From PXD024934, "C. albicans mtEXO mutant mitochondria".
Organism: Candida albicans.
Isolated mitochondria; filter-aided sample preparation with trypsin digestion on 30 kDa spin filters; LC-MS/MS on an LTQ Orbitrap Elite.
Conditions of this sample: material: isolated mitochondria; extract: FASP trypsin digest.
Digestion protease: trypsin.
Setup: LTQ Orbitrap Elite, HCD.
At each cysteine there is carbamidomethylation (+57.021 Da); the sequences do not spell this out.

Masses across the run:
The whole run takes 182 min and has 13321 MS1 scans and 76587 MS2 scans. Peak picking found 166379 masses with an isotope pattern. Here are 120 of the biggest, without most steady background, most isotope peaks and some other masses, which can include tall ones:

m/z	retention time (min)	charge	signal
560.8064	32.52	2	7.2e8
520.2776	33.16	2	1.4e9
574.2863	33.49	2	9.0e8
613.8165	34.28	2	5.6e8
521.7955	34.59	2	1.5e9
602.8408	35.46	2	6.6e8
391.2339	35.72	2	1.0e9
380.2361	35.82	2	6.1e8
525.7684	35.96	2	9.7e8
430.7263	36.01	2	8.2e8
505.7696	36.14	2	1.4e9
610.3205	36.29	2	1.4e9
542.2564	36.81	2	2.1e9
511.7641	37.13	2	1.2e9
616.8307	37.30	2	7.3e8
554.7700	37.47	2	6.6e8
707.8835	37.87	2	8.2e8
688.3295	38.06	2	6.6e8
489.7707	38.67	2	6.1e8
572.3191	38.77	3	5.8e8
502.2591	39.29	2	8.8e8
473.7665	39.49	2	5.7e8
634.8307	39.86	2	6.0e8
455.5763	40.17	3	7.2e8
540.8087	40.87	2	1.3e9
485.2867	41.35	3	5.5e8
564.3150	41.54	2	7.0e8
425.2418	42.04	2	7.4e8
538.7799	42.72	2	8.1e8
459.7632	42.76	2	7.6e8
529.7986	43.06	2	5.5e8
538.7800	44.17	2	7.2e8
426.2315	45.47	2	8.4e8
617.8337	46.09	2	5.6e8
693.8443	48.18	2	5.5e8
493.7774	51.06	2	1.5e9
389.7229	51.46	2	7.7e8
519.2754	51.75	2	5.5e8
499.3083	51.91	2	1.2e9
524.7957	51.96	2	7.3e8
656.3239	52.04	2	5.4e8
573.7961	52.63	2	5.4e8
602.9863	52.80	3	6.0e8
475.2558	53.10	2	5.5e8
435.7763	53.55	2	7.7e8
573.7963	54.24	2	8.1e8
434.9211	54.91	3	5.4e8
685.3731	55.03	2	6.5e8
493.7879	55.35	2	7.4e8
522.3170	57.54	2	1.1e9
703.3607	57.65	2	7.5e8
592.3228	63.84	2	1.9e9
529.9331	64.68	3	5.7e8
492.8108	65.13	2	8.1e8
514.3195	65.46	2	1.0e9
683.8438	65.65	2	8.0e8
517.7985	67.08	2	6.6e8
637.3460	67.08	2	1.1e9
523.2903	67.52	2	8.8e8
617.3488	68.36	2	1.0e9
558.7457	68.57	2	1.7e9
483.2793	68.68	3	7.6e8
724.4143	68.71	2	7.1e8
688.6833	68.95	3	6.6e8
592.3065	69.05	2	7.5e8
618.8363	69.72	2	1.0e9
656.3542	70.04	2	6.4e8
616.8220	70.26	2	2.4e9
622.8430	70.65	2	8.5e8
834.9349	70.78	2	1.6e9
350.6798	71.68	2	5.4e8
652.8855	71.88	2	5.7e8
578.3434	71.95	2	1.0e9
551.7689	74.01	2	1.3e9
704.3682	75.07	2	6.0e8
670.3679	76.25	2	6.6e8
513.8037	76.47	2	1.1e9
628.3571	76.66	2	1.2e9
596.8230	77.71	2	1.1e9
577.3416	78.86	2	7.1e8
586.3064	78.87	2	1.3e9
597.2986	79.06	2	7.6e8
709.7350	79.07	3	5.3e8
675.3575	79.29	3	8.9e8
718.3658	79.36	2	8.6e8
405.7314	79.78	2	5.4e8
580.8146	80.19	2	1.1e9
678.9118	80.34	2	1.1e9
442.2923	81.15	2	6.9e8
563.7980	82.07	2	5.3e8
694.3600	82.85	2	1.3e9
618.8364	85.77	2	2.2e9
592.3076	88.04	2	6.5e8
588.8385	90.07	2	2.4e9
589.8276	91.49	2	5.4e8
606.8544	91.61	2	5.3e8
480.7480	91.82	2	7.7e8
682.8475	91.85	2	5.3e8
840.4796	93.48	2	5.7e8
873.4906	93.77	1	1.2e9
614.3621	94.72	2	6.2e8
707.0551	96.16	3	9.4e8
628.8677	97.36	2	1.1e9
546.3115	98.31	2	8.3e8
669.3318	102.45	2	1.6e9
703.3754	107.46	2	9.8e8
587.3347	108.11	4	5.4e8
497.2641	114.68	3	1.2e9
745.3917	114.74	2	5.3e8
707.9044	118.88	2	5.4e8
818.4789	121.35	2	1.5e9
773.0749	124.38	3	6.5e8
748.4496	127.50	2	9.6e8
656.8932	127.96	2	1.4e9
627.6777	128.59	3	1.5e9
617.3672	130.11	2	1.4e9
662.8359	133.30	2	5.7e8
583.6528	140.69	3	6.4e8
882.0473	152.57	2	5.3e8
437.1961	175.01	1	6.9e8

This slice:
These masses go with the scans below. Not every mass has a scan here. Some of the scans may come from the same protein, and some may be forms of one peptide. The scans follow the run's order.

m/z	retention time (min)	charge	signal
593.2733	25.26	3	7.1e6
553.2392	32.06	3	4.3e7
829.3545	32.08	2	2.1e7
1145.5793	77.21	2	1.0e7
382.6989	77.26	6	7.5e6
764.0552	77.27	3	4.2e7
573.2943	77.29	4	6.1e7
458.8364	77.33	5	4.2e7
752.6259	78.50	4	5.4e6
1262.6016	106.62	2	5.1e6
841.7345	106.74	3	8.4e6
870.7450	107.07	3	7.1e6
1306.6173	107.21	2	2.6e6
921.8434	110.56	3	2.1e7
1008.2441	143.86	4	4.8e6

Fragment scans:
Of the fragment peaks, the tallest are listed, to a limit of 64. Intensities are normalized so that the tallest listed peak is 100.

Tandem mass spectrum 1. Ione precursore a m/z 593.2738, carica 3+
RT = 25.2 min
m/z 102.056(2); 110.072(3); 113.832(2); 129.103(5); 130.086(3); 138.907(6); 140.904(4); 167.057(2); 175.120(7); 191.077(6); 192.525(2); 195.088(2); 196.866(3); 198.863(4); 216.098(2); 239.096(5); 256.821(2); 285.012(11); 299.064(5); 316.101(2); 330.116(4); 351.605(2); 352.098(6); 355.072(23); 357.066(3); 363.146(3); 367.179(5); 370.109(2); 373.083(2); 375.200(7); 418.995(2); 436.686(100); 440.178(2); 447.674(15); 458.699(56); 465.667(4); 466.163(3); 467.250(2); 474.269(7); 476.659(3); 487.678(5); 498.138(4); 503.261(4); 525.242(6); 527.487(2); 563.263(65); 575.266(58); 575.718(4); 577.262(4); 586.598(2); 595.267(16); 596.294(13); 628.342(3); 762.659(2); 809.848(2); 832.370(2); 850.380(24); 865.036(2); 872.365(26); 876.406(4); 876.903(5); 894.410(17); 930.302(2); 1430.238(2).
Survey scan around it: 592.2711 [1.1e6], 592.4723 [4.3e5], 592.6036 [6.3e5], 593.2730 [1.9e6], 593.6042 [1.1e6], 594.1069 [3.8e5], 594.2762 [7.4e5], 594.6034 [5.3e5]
Rank 1: no reliable match

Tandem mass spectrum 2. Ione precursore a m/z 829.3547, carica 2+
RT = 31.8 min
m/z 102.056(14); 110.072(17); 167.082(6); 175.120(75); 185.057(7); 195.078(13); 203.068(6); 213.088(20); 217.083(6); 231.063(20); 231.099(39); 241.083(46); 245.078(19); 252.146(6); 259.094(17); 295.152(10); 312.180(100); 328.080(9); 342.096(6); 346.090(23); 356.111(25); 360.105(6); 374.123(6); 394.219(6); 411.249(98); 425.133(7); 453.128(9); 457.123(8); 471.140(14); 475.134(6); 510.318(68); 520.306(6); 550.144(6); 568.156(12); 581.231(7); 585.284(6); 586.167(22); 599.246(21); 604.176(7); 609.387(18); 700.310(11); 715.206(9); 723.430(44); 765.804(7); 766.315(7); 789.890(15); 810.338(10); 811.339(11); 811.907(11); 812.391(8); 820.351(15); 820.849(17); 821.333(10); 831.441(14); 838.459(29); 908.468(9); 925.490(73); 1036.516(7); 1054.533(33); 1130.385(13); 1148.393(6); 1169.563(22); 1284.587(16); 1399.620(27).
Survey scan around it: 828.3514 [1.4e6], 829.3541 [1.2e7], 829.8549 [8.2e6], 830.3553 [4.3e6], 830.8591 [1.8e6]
Rank 1: EEDDDESDNVVVHR
Probability: 99%
Not ruled out: none
Source protein: Uncharacterized protein (CAALFM_C303920WA, A0A1D8PJT6)
Peak labels: 175.120 = y1, 312.180 = y2, 411.249 = y3, 510.318 = y4, 609.387 = y5, 723.430 = y6, 838.459 = y7, 925.490 = y8, 1054.533 = y9, 1169.563 = y10, 585.284 = y10^2+, 1284.587 = y11, 1399.620 = y12, 700.310 = y12^2+, 259.094 = b2, 374.123 = b3, 604.176 = b5, 1148.393 = b10, 295.152 = y2-NH3, 394.219 = y3-NH3, 908.468 = y8-NH3, 1036.516 = y9-H2O, 241.083 = b2-H2O, 356.111 = b3-H2O, 471.140 = b4-H2O, 586.167 = b5-H2O, 715.206 = b6-H2O, 1130.385 = b10-H2O, 102.056 = a1, 231.099 = a2, 820.351 = precursor-H2O^2+, 820.849 = precursor-NH3^2+, 185.057 = internal SD-H2O, 203.068 = internal SD, 217.083 = internal ES, 231.063 = internal DD, 245.078 = internal ED, 342.096 = internal EDD-H2O, 346.090 = internal DDD, 360.105 = internal EDD, 475.134 = internal EDDD, 110.072 = immonium H

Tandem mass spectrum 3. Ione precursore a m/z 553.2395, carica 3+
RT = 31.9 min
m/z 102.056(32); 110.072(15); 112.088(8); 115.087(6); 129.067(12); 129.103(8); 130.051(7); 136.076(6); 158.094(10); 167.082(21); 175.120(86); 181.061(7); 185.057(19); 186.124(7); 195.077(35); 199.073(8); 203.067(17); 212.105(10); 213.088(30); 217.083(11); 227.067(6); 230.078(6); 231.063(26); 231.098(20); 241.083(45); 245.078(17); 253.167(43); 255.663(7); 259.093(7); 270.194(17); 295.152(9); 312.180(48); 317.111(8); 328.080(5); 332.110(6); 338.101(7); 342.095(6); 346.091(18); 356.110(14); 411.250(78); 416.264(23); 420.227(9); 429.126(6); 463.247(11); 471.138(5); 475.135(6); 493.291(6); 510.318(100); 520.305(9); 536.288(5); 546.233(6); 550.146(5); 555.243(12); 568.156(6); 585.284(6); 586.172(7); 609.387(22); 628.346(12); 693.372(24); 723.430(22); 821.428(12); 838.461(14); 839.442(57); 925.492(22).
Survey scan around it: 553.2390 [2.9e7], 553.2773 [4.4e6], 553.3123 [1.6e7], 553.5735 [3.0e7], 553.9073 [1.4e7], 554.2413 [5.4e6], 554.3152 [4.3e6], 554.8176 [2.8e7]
Same neutral mass as scan 2, in a different charge state and at about the same time. The peaks in common include scan 2's y2, y3, y4, y5, y6, y7, y8 and y10^2+.
Rank 1: EEDDDESDNVVVHR
Probability: 99%
Not ruled out: none
Source protein: Uncharacterized protein (CAALFM_C303920WA, A0A1D8PJT6)
Peak labels: 175.120 = y1, 312.180 = y2, 411.250 = y3, 510.318 = y4, 255.663 = y4^2+, 609.387 = y5, 723.430 = y6, 838.461 = y7, 925.492 = y8, 463.247 = y8^2+, 585.284 = y10^2+, 259.093 = b2, 158.094 = y1-NH3, 295.152 = y2-NH3, 493.291 = y4-NH3, 821.428 = y7-NH3, 241.083 = b2-H2O, 356.110 = b3-H2O, 471.138 = b4-H2O, 586.172 = b5-H2O, 102.056 = a1, 231.098 = a2, 185.057 = internal SD-H2O, 199.073 = internal ES-H2O, 203.067 = internal SD, 217.083 = internal ES, 227.067 = internal ED-H2O, 230.078 = internal DN, 231.063 = internal DD, 245.078 = internal ED, 317.111 = internal SDN, 332.110 = internal DES, 346.091 = internal DDD, 475.135 = internal EDDD, 110.072 = immonium H, 112.088 = immonium R-NH3

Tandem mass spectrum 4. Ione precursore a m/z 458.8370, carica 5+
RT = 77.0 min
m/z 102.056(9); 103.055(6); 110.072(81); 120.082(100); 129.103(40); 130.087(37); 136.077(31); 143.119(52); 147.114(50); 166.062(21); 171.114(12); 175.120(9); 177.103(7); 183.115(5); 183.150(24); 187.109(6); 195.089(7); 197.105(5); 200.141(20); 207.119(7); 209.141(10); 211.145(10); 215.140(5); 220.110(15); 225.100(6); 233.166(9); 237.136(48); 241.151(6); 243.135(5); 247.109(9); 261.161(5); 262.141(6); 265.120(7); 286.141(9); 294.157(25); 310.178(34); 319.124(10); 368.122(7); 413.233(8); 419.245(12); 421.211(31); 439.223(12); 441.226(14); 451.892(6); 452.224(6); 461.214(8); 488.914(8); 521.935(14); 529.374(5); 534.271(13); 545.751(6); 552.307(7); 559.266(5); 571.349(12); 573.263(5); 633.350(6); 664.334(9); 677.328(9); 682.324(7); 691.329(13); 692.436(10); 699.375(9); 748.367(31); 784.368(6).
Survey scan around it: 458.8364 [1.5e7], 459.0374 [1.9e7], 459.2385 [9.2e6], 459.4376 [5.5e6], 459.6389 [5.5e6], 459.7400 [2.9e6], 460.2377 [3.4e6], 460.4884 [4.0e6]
Rank 1: VHGFLDDHVHSHPLFIEYK
Probability: 99%
Not ruled out: none
Source protein: Uncharacterized protein (CAALFM_CR05200CA, Q59KQ3)
Peak labels: 147.114 = y1, 310.178 = y2, 439.223 = y3, 552.307 = y4, 699.375 = y5, 237.136 = b2, 294.157 = b3, 441.226 = b4, 784.368 = b7, 461.214 = b8^2+, 691.329 = b12^2+, 129.103 = y1-H2O, 130.087 = y1-NH3, 421.211 = y3-H2O, 682.324 = b12-H2O^2+, 209.141 = a2, 413.233 = a4, 183.150 = internal PL-CO, 195.089 = internal HG, 197.105 = internal HS-CO, 211.145 = internal PL, 215.140 = internal IE-CO, 225.100 = internal HS, 233.166 = internal FL-CO, 243.135 = internal IE, 261.161 = internal FL, 368.122 = internal DDH, 102.056 = immonium E, 110.072 = immonium H, 120.082 = immonium F, 136.077 = immonium Y

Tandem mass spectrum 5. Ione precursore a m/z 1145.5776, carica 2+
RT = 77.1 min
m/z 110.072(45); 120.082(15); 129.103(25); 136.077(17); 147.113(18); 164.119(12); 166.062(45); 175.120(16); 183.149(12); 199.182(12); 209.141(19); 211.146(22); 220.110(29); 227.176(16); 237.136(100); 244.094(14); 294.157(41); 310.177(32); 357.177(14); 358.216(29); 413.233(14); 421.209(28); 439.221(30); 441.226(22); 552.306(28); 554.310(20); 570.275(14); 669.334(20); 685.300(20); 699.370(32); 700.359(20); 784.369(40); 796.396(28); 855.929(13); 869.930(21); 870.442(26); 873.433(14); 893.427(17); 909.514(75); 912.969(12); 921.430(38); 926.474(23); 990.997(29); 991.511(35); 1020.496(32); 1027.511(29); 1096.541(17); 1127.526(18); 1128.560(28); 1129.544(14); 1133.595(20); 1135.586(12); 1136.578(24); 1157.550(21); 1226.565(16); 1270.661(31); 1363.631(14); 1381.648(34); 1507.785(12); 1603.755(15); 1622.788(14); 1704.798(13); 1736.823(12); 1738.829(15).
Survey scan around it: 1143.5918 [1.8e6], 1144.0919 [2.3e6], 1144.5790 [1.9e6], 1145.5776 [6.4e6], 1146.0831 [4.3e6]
Same neutral mass as scan 4, in a different charge state and at about the same time. Recurring here: that scan's b3, b4, b7, y1, y2, y3, y4 and y5.
Rank 1: VHGFLDDHVHSHPLFIEYK
Probability: 99%
Not ruled out: none
Source protein: Uncharacterized protein (CAALFM_CR05200CA, Q59KQ3)
Peak labels: 147.113 = y1, 310.177 = y2, 439.221 = y3, 552.306 = y4, 699.370 = y5, 909.514 = y7, 1133.595 = y9, 1270.661 = y10, 1027.511 = y17^2+, 237.136 = b2, 294.157 = b3, 441.226 = b4, 554.310 = b5, 669.334 = b6, 784.369 = b7, 921.430 = b8, 1020.496 = b9, 1157.550 = b10, 1381.648 = b12, 796.396 = b14^2+, 869.930 = b15^2+, 926.474 = b16^2+, 990.997 = b17^2+, 129.103 = y1-H2O, 421.209 = y3-H2O, 570.275 = b10-H2O^2+, 1226.565 = b11-H2O, 1363.631 = b12-H2O, 209.141 = a2, 413.233 = a4, 893.427 = a8, 1136.578 = precursor-H2O^2+, 183.149 = internal PL-CO, 211.146 = internal PL, 358.216 = internal PLF, 110.072 = immonium H, 120.082 = immonium F, 136.077 = immonium Y

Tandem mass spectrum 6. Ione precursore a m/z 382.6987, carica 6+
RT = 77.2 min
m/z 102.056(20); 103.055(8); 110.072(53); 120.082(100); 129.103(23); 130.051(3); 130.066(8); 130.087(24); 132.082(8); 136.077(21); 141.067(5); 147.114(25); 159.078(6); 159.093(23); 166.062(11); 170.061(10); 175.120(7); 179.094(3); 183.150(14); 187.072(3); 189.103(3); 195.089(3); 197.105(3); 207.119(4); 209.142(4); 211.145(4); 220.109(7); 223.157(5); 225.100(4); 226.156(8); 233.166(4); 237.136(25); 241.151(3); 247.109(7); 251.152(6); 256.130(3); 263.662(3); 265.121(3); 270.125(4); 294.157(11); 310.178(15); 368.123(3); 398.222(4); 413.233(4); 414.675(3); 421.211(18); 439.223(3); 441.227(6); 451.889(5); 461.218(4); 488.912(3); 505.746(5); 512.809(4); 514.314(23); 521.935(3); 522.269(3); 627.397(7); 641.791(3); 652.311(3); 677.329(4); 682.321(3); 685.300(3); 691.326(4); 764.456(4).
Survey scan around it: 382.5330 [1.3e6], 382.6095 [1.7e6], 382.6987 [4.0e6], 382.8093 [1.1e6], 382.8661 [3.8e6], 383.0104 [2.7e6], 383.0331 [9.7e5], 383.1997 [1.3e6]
Rank 1: VHGFLDDHVHSHPLFIEYK at M+1
Probability: 90%
Not ruled out: none
Source protein: Uncharacterized protein (CAALFM_CR05200CA, Q59KQ3)
Peak labels: 147.114 = y1, 310.178 = y2, 439.223 = y3, 237.136 = b2, 294.157 = b3, 441.227 = b4, 461.218 = b8^2+, 691.326 = b12^2+, 129.103 = y1-H2O, 130.087 = y1-NH3, 421.211 = y3-H2O, 398.222 = y6-NH3^2+, 682.321 = b12-H2O^2+, 209.142 = a2, 413.233 = a4, 183.150 = internal PL-CO, 195.089 = internal HG, 197.105 = internal HS-CO, 211.145 = internal PL, 225.100 = internal HS, 368.123 = internal DDH, 102.056 = immonium E, 110.072 = immonium H, 120.082 = immonium F, 136.077 = immonium Y

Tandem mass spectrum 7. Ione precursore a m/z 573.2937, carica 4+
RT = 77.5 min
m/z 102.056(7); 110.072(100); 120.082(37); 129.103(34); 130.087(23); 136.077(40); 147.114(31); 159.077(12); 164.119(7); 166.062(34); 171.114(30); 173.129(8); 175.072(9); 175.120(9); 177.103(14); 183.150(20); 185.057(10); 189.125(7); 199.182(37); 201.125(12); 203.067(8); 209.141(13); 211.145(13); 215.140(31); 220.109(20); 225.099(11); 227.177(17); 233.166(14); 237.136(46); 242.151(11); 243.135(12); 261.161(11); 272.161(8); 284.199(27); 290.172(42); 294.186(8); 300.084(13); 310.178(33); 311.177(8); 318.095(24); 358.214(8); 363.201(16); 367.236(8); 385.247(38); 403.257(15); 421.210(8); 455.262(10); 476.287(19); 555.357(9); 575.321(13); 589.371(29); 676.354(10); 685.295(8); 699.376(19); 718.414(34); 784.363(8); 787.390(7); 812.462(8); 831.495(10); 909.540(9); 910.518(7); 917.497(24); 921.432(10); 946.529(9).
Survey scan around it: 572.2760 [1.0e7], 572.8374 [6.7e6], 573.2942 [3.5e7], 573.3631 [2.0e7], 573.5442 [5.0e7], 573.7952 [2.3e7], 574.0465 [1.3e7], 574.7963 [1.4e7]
Same neutral mass as scan 4, at another charge and at about the same time. The peaks in common include scan 4's b2, b7, y1, y2 and y5.
Rank 1: VHGFLDDHVHSHPLFIEYK
Probability: 99%
Not ruled out: none
Source protein: Uncharacterized protein (CAALFM_CR05200CA, Q59KQ3)
Peak labels: 147.114 = y1, 310.178 = y2, 220.109 = y3^2+, 699.376 = y5, 812.462 = y6, 455.262 = y7^2+, 237.136 = b2, 784.363 = b7, 921.432 = b8, 129.103 = y1-H2O, 130.087 = y1-NH3, 421.210 = y3-H2O, 676.354 = y11-H2O^2+, 787.390 = b14-H2O^2+, 209.141 = a2, 358.214 = internal PLF, 102.056 = immonium E, 110.072 = immonium H, 120.082 = immonium F, 136.077 = immonium Y

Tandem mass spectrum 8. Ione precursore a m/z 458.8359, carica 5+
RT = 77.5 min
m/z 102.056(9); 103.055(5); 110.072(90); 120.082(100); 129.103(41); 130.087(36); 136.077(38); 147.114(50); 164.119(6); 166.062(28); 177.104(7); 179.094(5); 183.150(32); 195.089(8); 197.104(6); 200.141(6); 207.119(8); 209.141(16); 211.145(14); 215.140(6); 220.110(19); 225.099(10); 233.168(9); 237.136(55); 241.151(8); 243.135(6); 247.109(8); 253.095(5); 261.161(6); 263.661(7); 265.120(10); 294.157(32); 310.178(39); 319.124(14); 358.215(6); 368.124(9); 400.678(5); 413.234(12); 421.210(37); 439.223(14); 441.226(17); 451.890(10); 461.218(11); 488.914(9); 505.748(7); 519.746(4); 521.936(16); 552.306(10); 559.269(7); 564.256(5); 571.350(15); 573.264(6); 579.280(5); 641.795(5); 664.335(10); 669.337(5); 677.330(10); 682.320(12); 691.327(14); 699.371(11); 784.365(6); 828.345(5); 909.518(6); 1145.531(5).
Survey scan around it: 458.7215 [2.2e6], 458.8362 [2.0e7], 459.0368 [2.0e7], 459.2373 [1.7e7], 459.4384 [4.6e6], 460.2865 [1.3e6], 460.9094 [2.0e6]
Same neutral mass as scan 5, at another charge and at about the same time. Shared peaks include scan 5's b6, b7, y1, y2, y3, y4, y5 and y7.
Rank 1: VHGFLDDHVHSHPLFIEYK
Probability: 99%
Not ruled out: none
Source protein: Uncharacterized protein (CAALFM_CR05200CA, Q59KQ3)
Peak labels: 147.114 = y1, 310.178 = y2, 439.223 = y3, 552.306 = y4, 699.371 = y5, 909.518 = y7, 237.136 = b2, 294.157 = b3, 441.226 = b4, 669.337 = b6, 784.365 = b7, 461.218 = b8^2+, 579.280 = b10^2+, 691.327 = b12^2+, 129.103 = y1-H2O, 130.087 = y1-NH3, 421.210 = y3-H2O, 682.320 = b12-H2O^2+, 209.141 = a2, 413.234 = a4, 183.150 = internal PL-CO, 195.089 = internal HG, 197.104 = internal HS-CO, 211.145 = internal PL, 215.140 = internal IE-CO, 225.099 = internal HS, 233.168 = internal FL-CO, 243.135 = internal IE, 253.095 = internal DH, 261.161 = internal FL, 358.215 = internal PLF, 368.124 = internal DDH, 102.056 = immonium E, 110.072 = immonium H, 120.082 = immonium F, 136.077 = immonium Y

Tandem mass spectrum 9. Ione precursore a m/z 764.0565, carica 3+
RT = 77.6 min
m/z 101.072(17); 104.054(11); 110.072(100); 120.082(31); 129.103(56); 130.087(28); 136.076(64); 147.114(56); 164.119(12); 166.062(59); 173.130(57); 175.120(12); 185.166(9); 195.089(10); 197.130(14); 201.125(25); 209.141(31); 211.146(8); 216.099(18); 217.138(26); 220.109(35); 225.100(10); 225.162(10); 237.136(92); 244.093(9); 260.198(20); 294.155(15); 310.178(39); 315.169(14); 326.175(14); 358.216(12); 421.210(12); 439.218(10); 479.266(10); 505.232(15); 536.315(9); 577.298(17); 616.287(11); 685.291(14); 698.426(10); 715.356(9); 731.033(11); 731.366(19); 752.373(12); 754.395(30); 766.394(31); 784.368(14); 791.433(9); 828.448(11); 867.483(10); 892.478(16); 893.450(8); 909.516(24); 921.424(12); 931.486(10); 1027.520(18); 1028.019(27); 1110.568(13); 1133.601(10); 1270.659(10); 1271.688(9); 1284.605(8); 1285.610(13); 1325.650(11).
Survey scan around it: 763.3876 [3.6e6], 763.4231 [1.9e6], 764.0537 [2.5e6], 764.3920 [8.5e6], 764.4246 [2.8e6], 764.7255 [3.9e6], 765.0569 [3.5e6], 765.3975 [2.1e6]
Same neutral mass as scan 4, in a different charge state. Shared peaks include scan 4's b2, b3, b7, y1, y2 and y3.
Rank 1: VHGFLDDHVHSHPLFIEYK
Probability: 99%
Not ruled out: none
Source protein: Uncharacterized protein (CAALFM_CR05200CA, Q59KQ3)
Peak labels: 147.114 = y1, 310.178 = y2, 439.218 = y3, 220.109 = y3^2+, 909.516 = y7, 1133.601 = y9, 1270.659 = y10, 1027.520 = y17^2+, 731.033 = y18^3+, 237.136 = b2, 294.155 = b3, 784.368 = b7, 921.424 = b8, 129.103 = y1-H2O, 130.087 = y1-NH3, 421.210 = y3-H2O, 892.478 = y7-NH3, 209.141 = a2, 195.089 = internal HG, 211.146 = internal PL, 225.100 = internal HS, 358.216 = internal PLF, 110.072 = immonium H, 120.082 = immonium F, 136.076 = immonium Y, 731.366 = y18^3+ isotope, 1028.019 = y17^2+ isotope

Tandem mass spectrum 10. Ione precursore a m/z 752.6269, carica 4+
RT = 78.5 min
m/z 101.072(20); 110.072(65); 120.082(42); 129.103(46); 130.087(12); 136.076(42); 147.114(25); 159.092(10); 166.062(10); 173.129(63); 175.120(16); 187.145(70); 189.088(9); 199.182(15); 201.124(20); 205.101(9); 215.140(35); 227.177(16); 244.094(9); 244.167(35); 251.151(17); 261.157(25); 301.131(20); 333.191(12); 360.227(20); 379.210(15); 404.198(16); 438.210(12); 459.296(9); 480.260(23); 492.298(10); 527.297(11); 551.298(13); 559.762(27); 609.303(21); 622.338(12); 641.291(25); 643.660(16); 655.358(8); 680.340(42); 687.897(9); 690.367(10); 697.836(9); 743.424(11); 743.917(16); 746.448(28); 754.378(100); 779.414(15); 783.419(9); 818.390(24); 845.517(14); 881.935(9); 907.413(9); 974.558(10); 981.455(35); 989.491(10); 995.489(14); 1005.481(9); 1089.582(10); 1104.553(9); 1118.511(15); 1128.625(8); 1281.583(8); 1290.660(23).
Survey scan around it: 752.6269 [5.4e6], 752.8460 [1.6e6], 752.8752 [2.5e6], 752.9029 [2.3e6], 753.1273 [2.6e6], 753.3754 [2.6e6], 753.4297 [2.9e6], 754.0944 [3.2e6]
Rank 1: IHQLYQFTDVAEVHAHEHLSQVYDK
Probability: 90%
Not ruled out: none
Source protein: Uncharacterized protein (CAALFM_CR05200CA, Q59KQ3)
Peak labels: 147.114 = y1, 881.935 = y15^2+, 251.151 = b2, 379.210 = b3, 492.298 = b4, 655.358 = b5, 783.419 = b6, 129.103 = y1-H2O, 130.087 = y1-NH3, 101.072 = immonium Q, 110.072 = immonium H, 120.082 = immonium F, 136.076 = immonium Y

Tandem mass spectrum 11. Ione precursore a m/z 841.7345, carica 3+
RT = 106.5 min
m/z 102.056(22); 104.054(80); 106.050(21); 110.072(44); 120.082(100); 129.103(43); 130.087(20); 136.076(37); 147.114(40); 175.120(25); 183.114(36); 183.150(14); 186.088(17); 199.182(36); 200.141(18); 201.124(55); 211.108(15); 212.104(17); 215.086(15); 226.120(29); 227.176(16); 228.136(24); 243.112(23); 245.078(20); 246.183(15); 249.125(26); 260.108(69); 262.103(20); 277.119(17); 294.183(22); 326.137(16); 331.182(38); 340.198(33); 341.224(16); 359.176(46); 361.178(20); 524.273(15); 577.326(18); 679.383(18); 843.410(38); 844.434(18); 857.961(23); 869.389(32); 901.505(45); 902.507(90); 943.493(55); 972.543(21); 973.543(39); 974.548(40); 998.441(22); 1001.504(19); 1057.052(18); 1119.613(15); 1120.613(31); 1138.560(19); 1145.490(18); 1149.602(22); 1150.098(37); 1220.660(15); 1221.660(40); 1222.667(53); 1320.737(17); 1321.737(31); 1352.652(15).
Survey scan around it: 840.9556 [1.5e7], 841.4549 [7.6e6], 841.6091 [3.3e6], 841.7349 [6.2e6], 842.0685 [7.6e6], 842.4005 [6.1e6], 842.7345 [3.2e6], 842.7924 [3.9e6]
Rank 1: EVDENPNKPIELFESEETFEK
Probability: 90%
Not ruled out: none
Source protein: Uncharacterized protein (CAALFM_C303920WA, A0A1D8PJT6)
Peak labels: 147.114 = y1, 524.273 = y4, 869.389 = y7, 998.441 = y8, 1145.490 = y9, 129.103 = y1-H2O, 130.087 = y1-NH3, 211.108 = b2-H2O, 326.137 = b3-H2O, 102.056 = a1, 201.124 = a2, 120.082 = immonium F

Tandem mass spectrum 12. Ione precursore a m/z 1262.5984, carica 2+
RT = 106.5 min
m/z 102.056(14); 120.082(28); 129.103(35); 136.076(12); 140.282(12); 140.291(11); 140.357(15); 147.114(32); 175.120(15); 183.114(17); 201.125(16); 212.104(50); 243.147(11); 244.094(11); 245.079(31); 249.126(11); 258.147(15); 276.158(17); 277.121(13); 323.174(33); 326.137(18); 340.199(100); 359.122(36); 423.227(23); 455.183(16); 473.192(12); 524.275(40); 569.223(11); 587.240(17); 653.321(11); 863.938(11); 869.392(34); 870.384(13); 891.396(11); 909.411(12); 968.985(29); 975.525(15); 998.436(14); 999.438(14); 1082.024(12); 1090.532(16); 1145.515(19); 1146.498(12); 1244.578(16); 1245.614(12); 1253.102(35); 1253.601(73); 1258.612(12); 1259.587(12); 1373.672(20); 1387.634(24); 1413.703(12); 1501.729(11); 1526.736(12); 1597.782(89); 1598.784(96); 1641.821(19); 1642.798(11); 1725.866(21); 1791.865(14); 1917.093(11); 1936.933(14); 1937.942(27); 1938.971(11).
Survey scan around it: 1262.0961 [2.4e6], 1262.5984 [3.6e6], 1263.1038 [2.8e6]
Rank 1: EVDENPNKPIELFESEETFEK at M+1
Probability: 98%
Not ruled out: none
Source protein: Uncharacterized protein (CAALFM_C303920WA, A0A1D8PJT6)
Peak labels: 147.114 = y1, 276.158 = y2, 423.227 = y3, 524.275 = y4, 653.321 = y5, 869.392 = y7, 998.436 = y8, 1145.515 = y9, 1258.612 = y10, 1387.634 = y11, 1597.782 = y13, 1725.866 = y14, 968.985 = y16^2+, 1090.532 = y18^2+, 473.192 = b4, 587.240 = b5, 129.103 = y1-H2O, 258.147 = y2-H2O, 1082.024 = y18-NH3^2+, 326.137 = b3-H2O, 455.183 = b4-H2O, 569.223 = b5-H2O, 909.411 = b8-NH3, 102.056 = a1, 201.125 = a2, 1253.102 = precursor-H2O^2+, 1253.601 = precursor-NH3^2+, 212.104 = internal NP, 243.147 = internal NK, 244.094 = internal EN, 245.079 = internal DE, 249.126 = internal TF, 277.121 = internal FE, 340.199 = internal PNK, 359.122 = internal DEN, 120.082 = immonium F, 999.438 = y8 isotope, 1598.784 = y13 isotope

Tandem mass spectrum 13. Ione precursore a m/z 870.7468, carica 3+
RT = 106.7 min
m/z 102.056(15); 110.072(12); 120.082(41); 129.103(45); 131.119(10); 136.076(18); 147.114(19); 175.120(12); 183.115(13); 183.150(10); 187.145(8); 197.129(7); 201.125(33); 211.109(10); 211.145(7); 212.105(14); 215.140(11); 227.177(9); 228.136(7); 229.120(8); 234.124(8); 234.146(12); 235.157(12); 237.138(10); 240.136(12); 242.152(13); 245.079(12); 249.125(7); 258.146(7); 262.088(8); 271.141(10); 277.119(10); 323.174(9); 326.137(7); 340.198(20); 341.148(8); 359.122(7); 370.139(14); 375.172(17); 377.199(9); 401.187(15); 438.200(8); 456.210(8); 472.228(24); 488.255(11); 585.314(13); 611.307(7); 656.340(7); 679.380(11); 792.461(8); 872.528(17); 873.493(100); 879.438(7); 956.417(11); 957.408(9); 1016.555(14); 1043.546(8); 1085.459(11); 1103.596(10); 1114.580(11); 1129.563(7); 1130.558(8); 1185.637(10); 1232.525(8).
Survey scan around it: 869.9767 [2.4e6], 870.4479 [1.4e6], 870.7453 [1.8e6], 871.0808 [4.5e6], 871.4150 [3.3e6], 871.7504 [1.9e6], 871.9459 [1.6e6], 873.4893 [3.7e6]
Against scan 11, the neutral mass is about 87.04 Da heavier. Shifted by that mass: that scan's y1 to 234.146 (y2 here), y4 to 611.307 (y5 here), y7 to 956.417 (y8 here), y8 to 1085.459 (y9 here), y9 to 1232.525 (y10 here).
Rank 1: EVDENPNKPIELFESEETFEKS
Probability: 90%
Not ruled out: none
Source protein: Uncharacterized protein (CAALFM_C303920WA, A0A1D8PJT6)
Peak labels: 234.146 = y2, 611.307 = y5, 956.417 = y8, 1085.459 = y9, 1232.525 = y10, 229.120 = b2, 211.109 = b2-H2O, 326.137 = b3-H2O, 102.056 = a1, 201.125 = a2, 120.082 = immonium F

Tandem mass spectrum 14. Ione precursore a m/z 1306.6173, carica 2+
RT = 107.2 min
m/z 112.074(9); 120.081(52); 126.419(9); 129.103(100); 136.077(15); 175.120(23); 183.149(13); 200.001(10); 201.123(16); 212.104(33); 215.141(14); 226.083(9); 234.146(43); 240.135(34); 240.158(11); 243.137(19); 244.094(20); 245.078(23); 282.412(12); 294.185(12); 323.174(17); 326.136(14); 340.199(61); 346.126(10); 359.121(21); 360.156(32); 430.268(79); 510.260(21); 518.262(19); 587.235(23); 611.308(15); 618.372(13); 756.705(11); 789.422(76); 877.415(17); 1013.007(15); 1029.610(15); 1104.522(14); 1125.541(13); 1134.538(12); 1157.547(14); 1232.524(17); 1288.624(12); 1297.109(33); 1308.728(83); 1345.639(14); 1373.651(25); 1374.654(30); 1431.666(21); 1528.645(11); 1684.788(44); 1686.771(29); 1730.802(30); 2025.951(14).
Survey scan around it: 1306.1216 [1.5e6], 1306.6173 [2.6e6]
Rank 1: EVDENPNKPIELFESEETFEKS at M+2
Probability: 55%
Not ruled out: EVDENPN[+0.9840]KPIELFESEETFEKS at M+1 (prob. 30%)
Either deamidation, or the instrument picked a heavier isotope.
Source protein: Uncharacterized protein (CAALFM_C303920WA, A0A1D8PJT6)
Peak labels for the first candidate: 234.146 = y2, 510.260 = y4, 611.308 = y5, 1345.639 = y11, 1684.788 = y14, 587.235 = b5, 1125.541 = y19-NH3^2+, 326.136 = b3-H2O, 201.123 = a2, 1297.109 = precursor-NH3^2+, 340.199 = internal PNK, 346.126 = internal ESE, 359.121 = internal DEN, 120.081 = immonium F

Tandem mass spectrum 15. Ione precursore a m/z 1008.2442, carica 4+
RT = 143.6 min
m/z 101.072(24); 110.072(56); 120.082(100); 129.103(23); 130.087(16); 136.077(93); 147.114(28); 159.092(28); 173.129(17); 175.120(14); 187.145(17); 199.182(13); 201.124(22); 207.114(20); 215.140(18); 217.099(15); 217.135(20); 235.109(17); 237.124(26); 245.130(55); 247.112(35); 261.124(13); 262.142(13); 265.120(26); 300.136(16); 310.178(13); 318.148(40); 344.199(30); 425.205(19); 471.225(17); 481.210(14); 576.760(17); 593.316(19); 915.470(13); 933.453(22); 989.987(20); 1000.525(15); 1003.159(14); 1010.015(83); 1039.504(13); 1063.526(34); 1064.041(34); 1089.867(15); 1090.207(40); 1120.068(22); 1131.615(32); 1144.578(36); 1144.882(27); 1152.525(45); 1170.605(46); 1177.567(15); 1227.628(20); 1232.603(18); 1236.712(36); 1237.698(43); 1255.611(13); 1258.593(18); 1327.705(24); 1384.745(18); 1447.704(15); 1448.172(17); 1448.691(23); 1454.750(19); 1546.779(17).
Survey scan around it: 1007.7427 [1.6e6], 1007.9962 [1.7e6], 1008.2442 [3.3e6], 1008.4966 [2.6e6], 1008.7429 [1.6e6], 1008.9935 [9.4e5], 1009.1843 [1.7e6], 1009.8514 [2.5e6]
Rank 1: FSTYVYPYIHQLYQFTDVAEVHAHEHLSQVYDK at M+2
Probability: 90%
Not ruled out: none
Source protein: Uncharacterized protein (CAALFM_CR05200CA, Q59KQ3)
Peak labels: 147.114 = y1, 262.142 = y2, 425.205 = y3, 1255.611 = y10, 1039.504 = y18^2+, 1258.593 = y21^2+, 1447.704 = y24^2+, 1003.159 = y25^3+, 1089.867 = y27^3+, 235.109 = b2, 129.103 = y1-H2O, 130.087 = y1-NH3, 217.099 = b2-H2O, 318.148 = b3-H2O, 481.210 = b4-H2O, 207.114 = a2, 101.072 = immonium Q, 110.072 = immonium H, 120.082 = immonium F, 136.077 = immonium Y, 1090.207 = y27^3+ isotope

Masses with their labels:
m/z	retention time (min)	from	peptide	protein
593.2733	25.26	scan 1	no label	-
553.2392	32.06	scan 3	EEDDDESDNVVVHR	Uncharacterized protein (A0A1D8PJT6)
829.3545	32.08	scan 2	EEDDDESDNVVVHR	Uncharacterized protein (A0A1D8PJT6)
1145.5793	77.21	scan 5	VHGFLDDHVHSHPLFIEYK	Uncharacterized protein (Q59KQ3)
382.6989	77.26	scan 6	VHGFLDDHVHSHPLFIEYK at M+1	Uncharacterized protein (Q59KQ3)
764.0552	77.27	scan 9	VHGFLDDHVHSHPLFIEYK	Uncharacterized protein (Q59KQ3)
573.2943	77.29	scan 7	VHGFLDDHVHSHPLFIEYK	Uncharacterized protein (Q59KQ3)
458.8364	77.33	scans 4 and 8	VHGFLDDHVHSHPLFIEYK	Uncharacterized protein (Q59KQ3)
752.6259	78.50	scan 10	IHQLYQFTDVAEVHAHEHLSQVYDK	Uncharacterized protein (Q59KQ3)
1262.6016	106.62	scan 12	EVDENPNKPIELFESEETFEK at M+1	Uncharacterized protein (A0A1D8PJT6)
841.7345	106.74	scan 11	EVDENPNKPIELFESEETFEK	Uncharacterized protein (A0A1D8PJT6)
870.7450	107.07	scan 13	EVDENPNKPIELFESEETFEKS	Uncharacterized protein (A0A1D8PJT6)
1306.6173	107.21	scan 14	EVDENPNKPIELFESEETFEKS at M+2 (uncertain)	Uncharacterized protein (A0A1D8PJT6)
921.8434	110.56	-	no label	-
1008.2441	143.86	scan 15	FSTYVYPYIHQLYQFTDVAEVHAHEHLSQVYDK at M+2	Uncharacterized protein (Q59KQ3)

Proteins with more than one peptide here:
- Scans 2, 3, 11, 12, 13 and 14: 3 peptides of Uncharacterized protein (CAALFM_C303920WA, A0A1D8PJT6). These scans cover residues 36-71 of its 71 residues.
- Scans 4, 5, 6, 7, 8, 9, 10 and 15: 3 peptides of Uncharacterized protein (CAALFM_CR05200CA, Q59KQ3). These scans cover residues 69-87 and 99-131 of its 139 residues.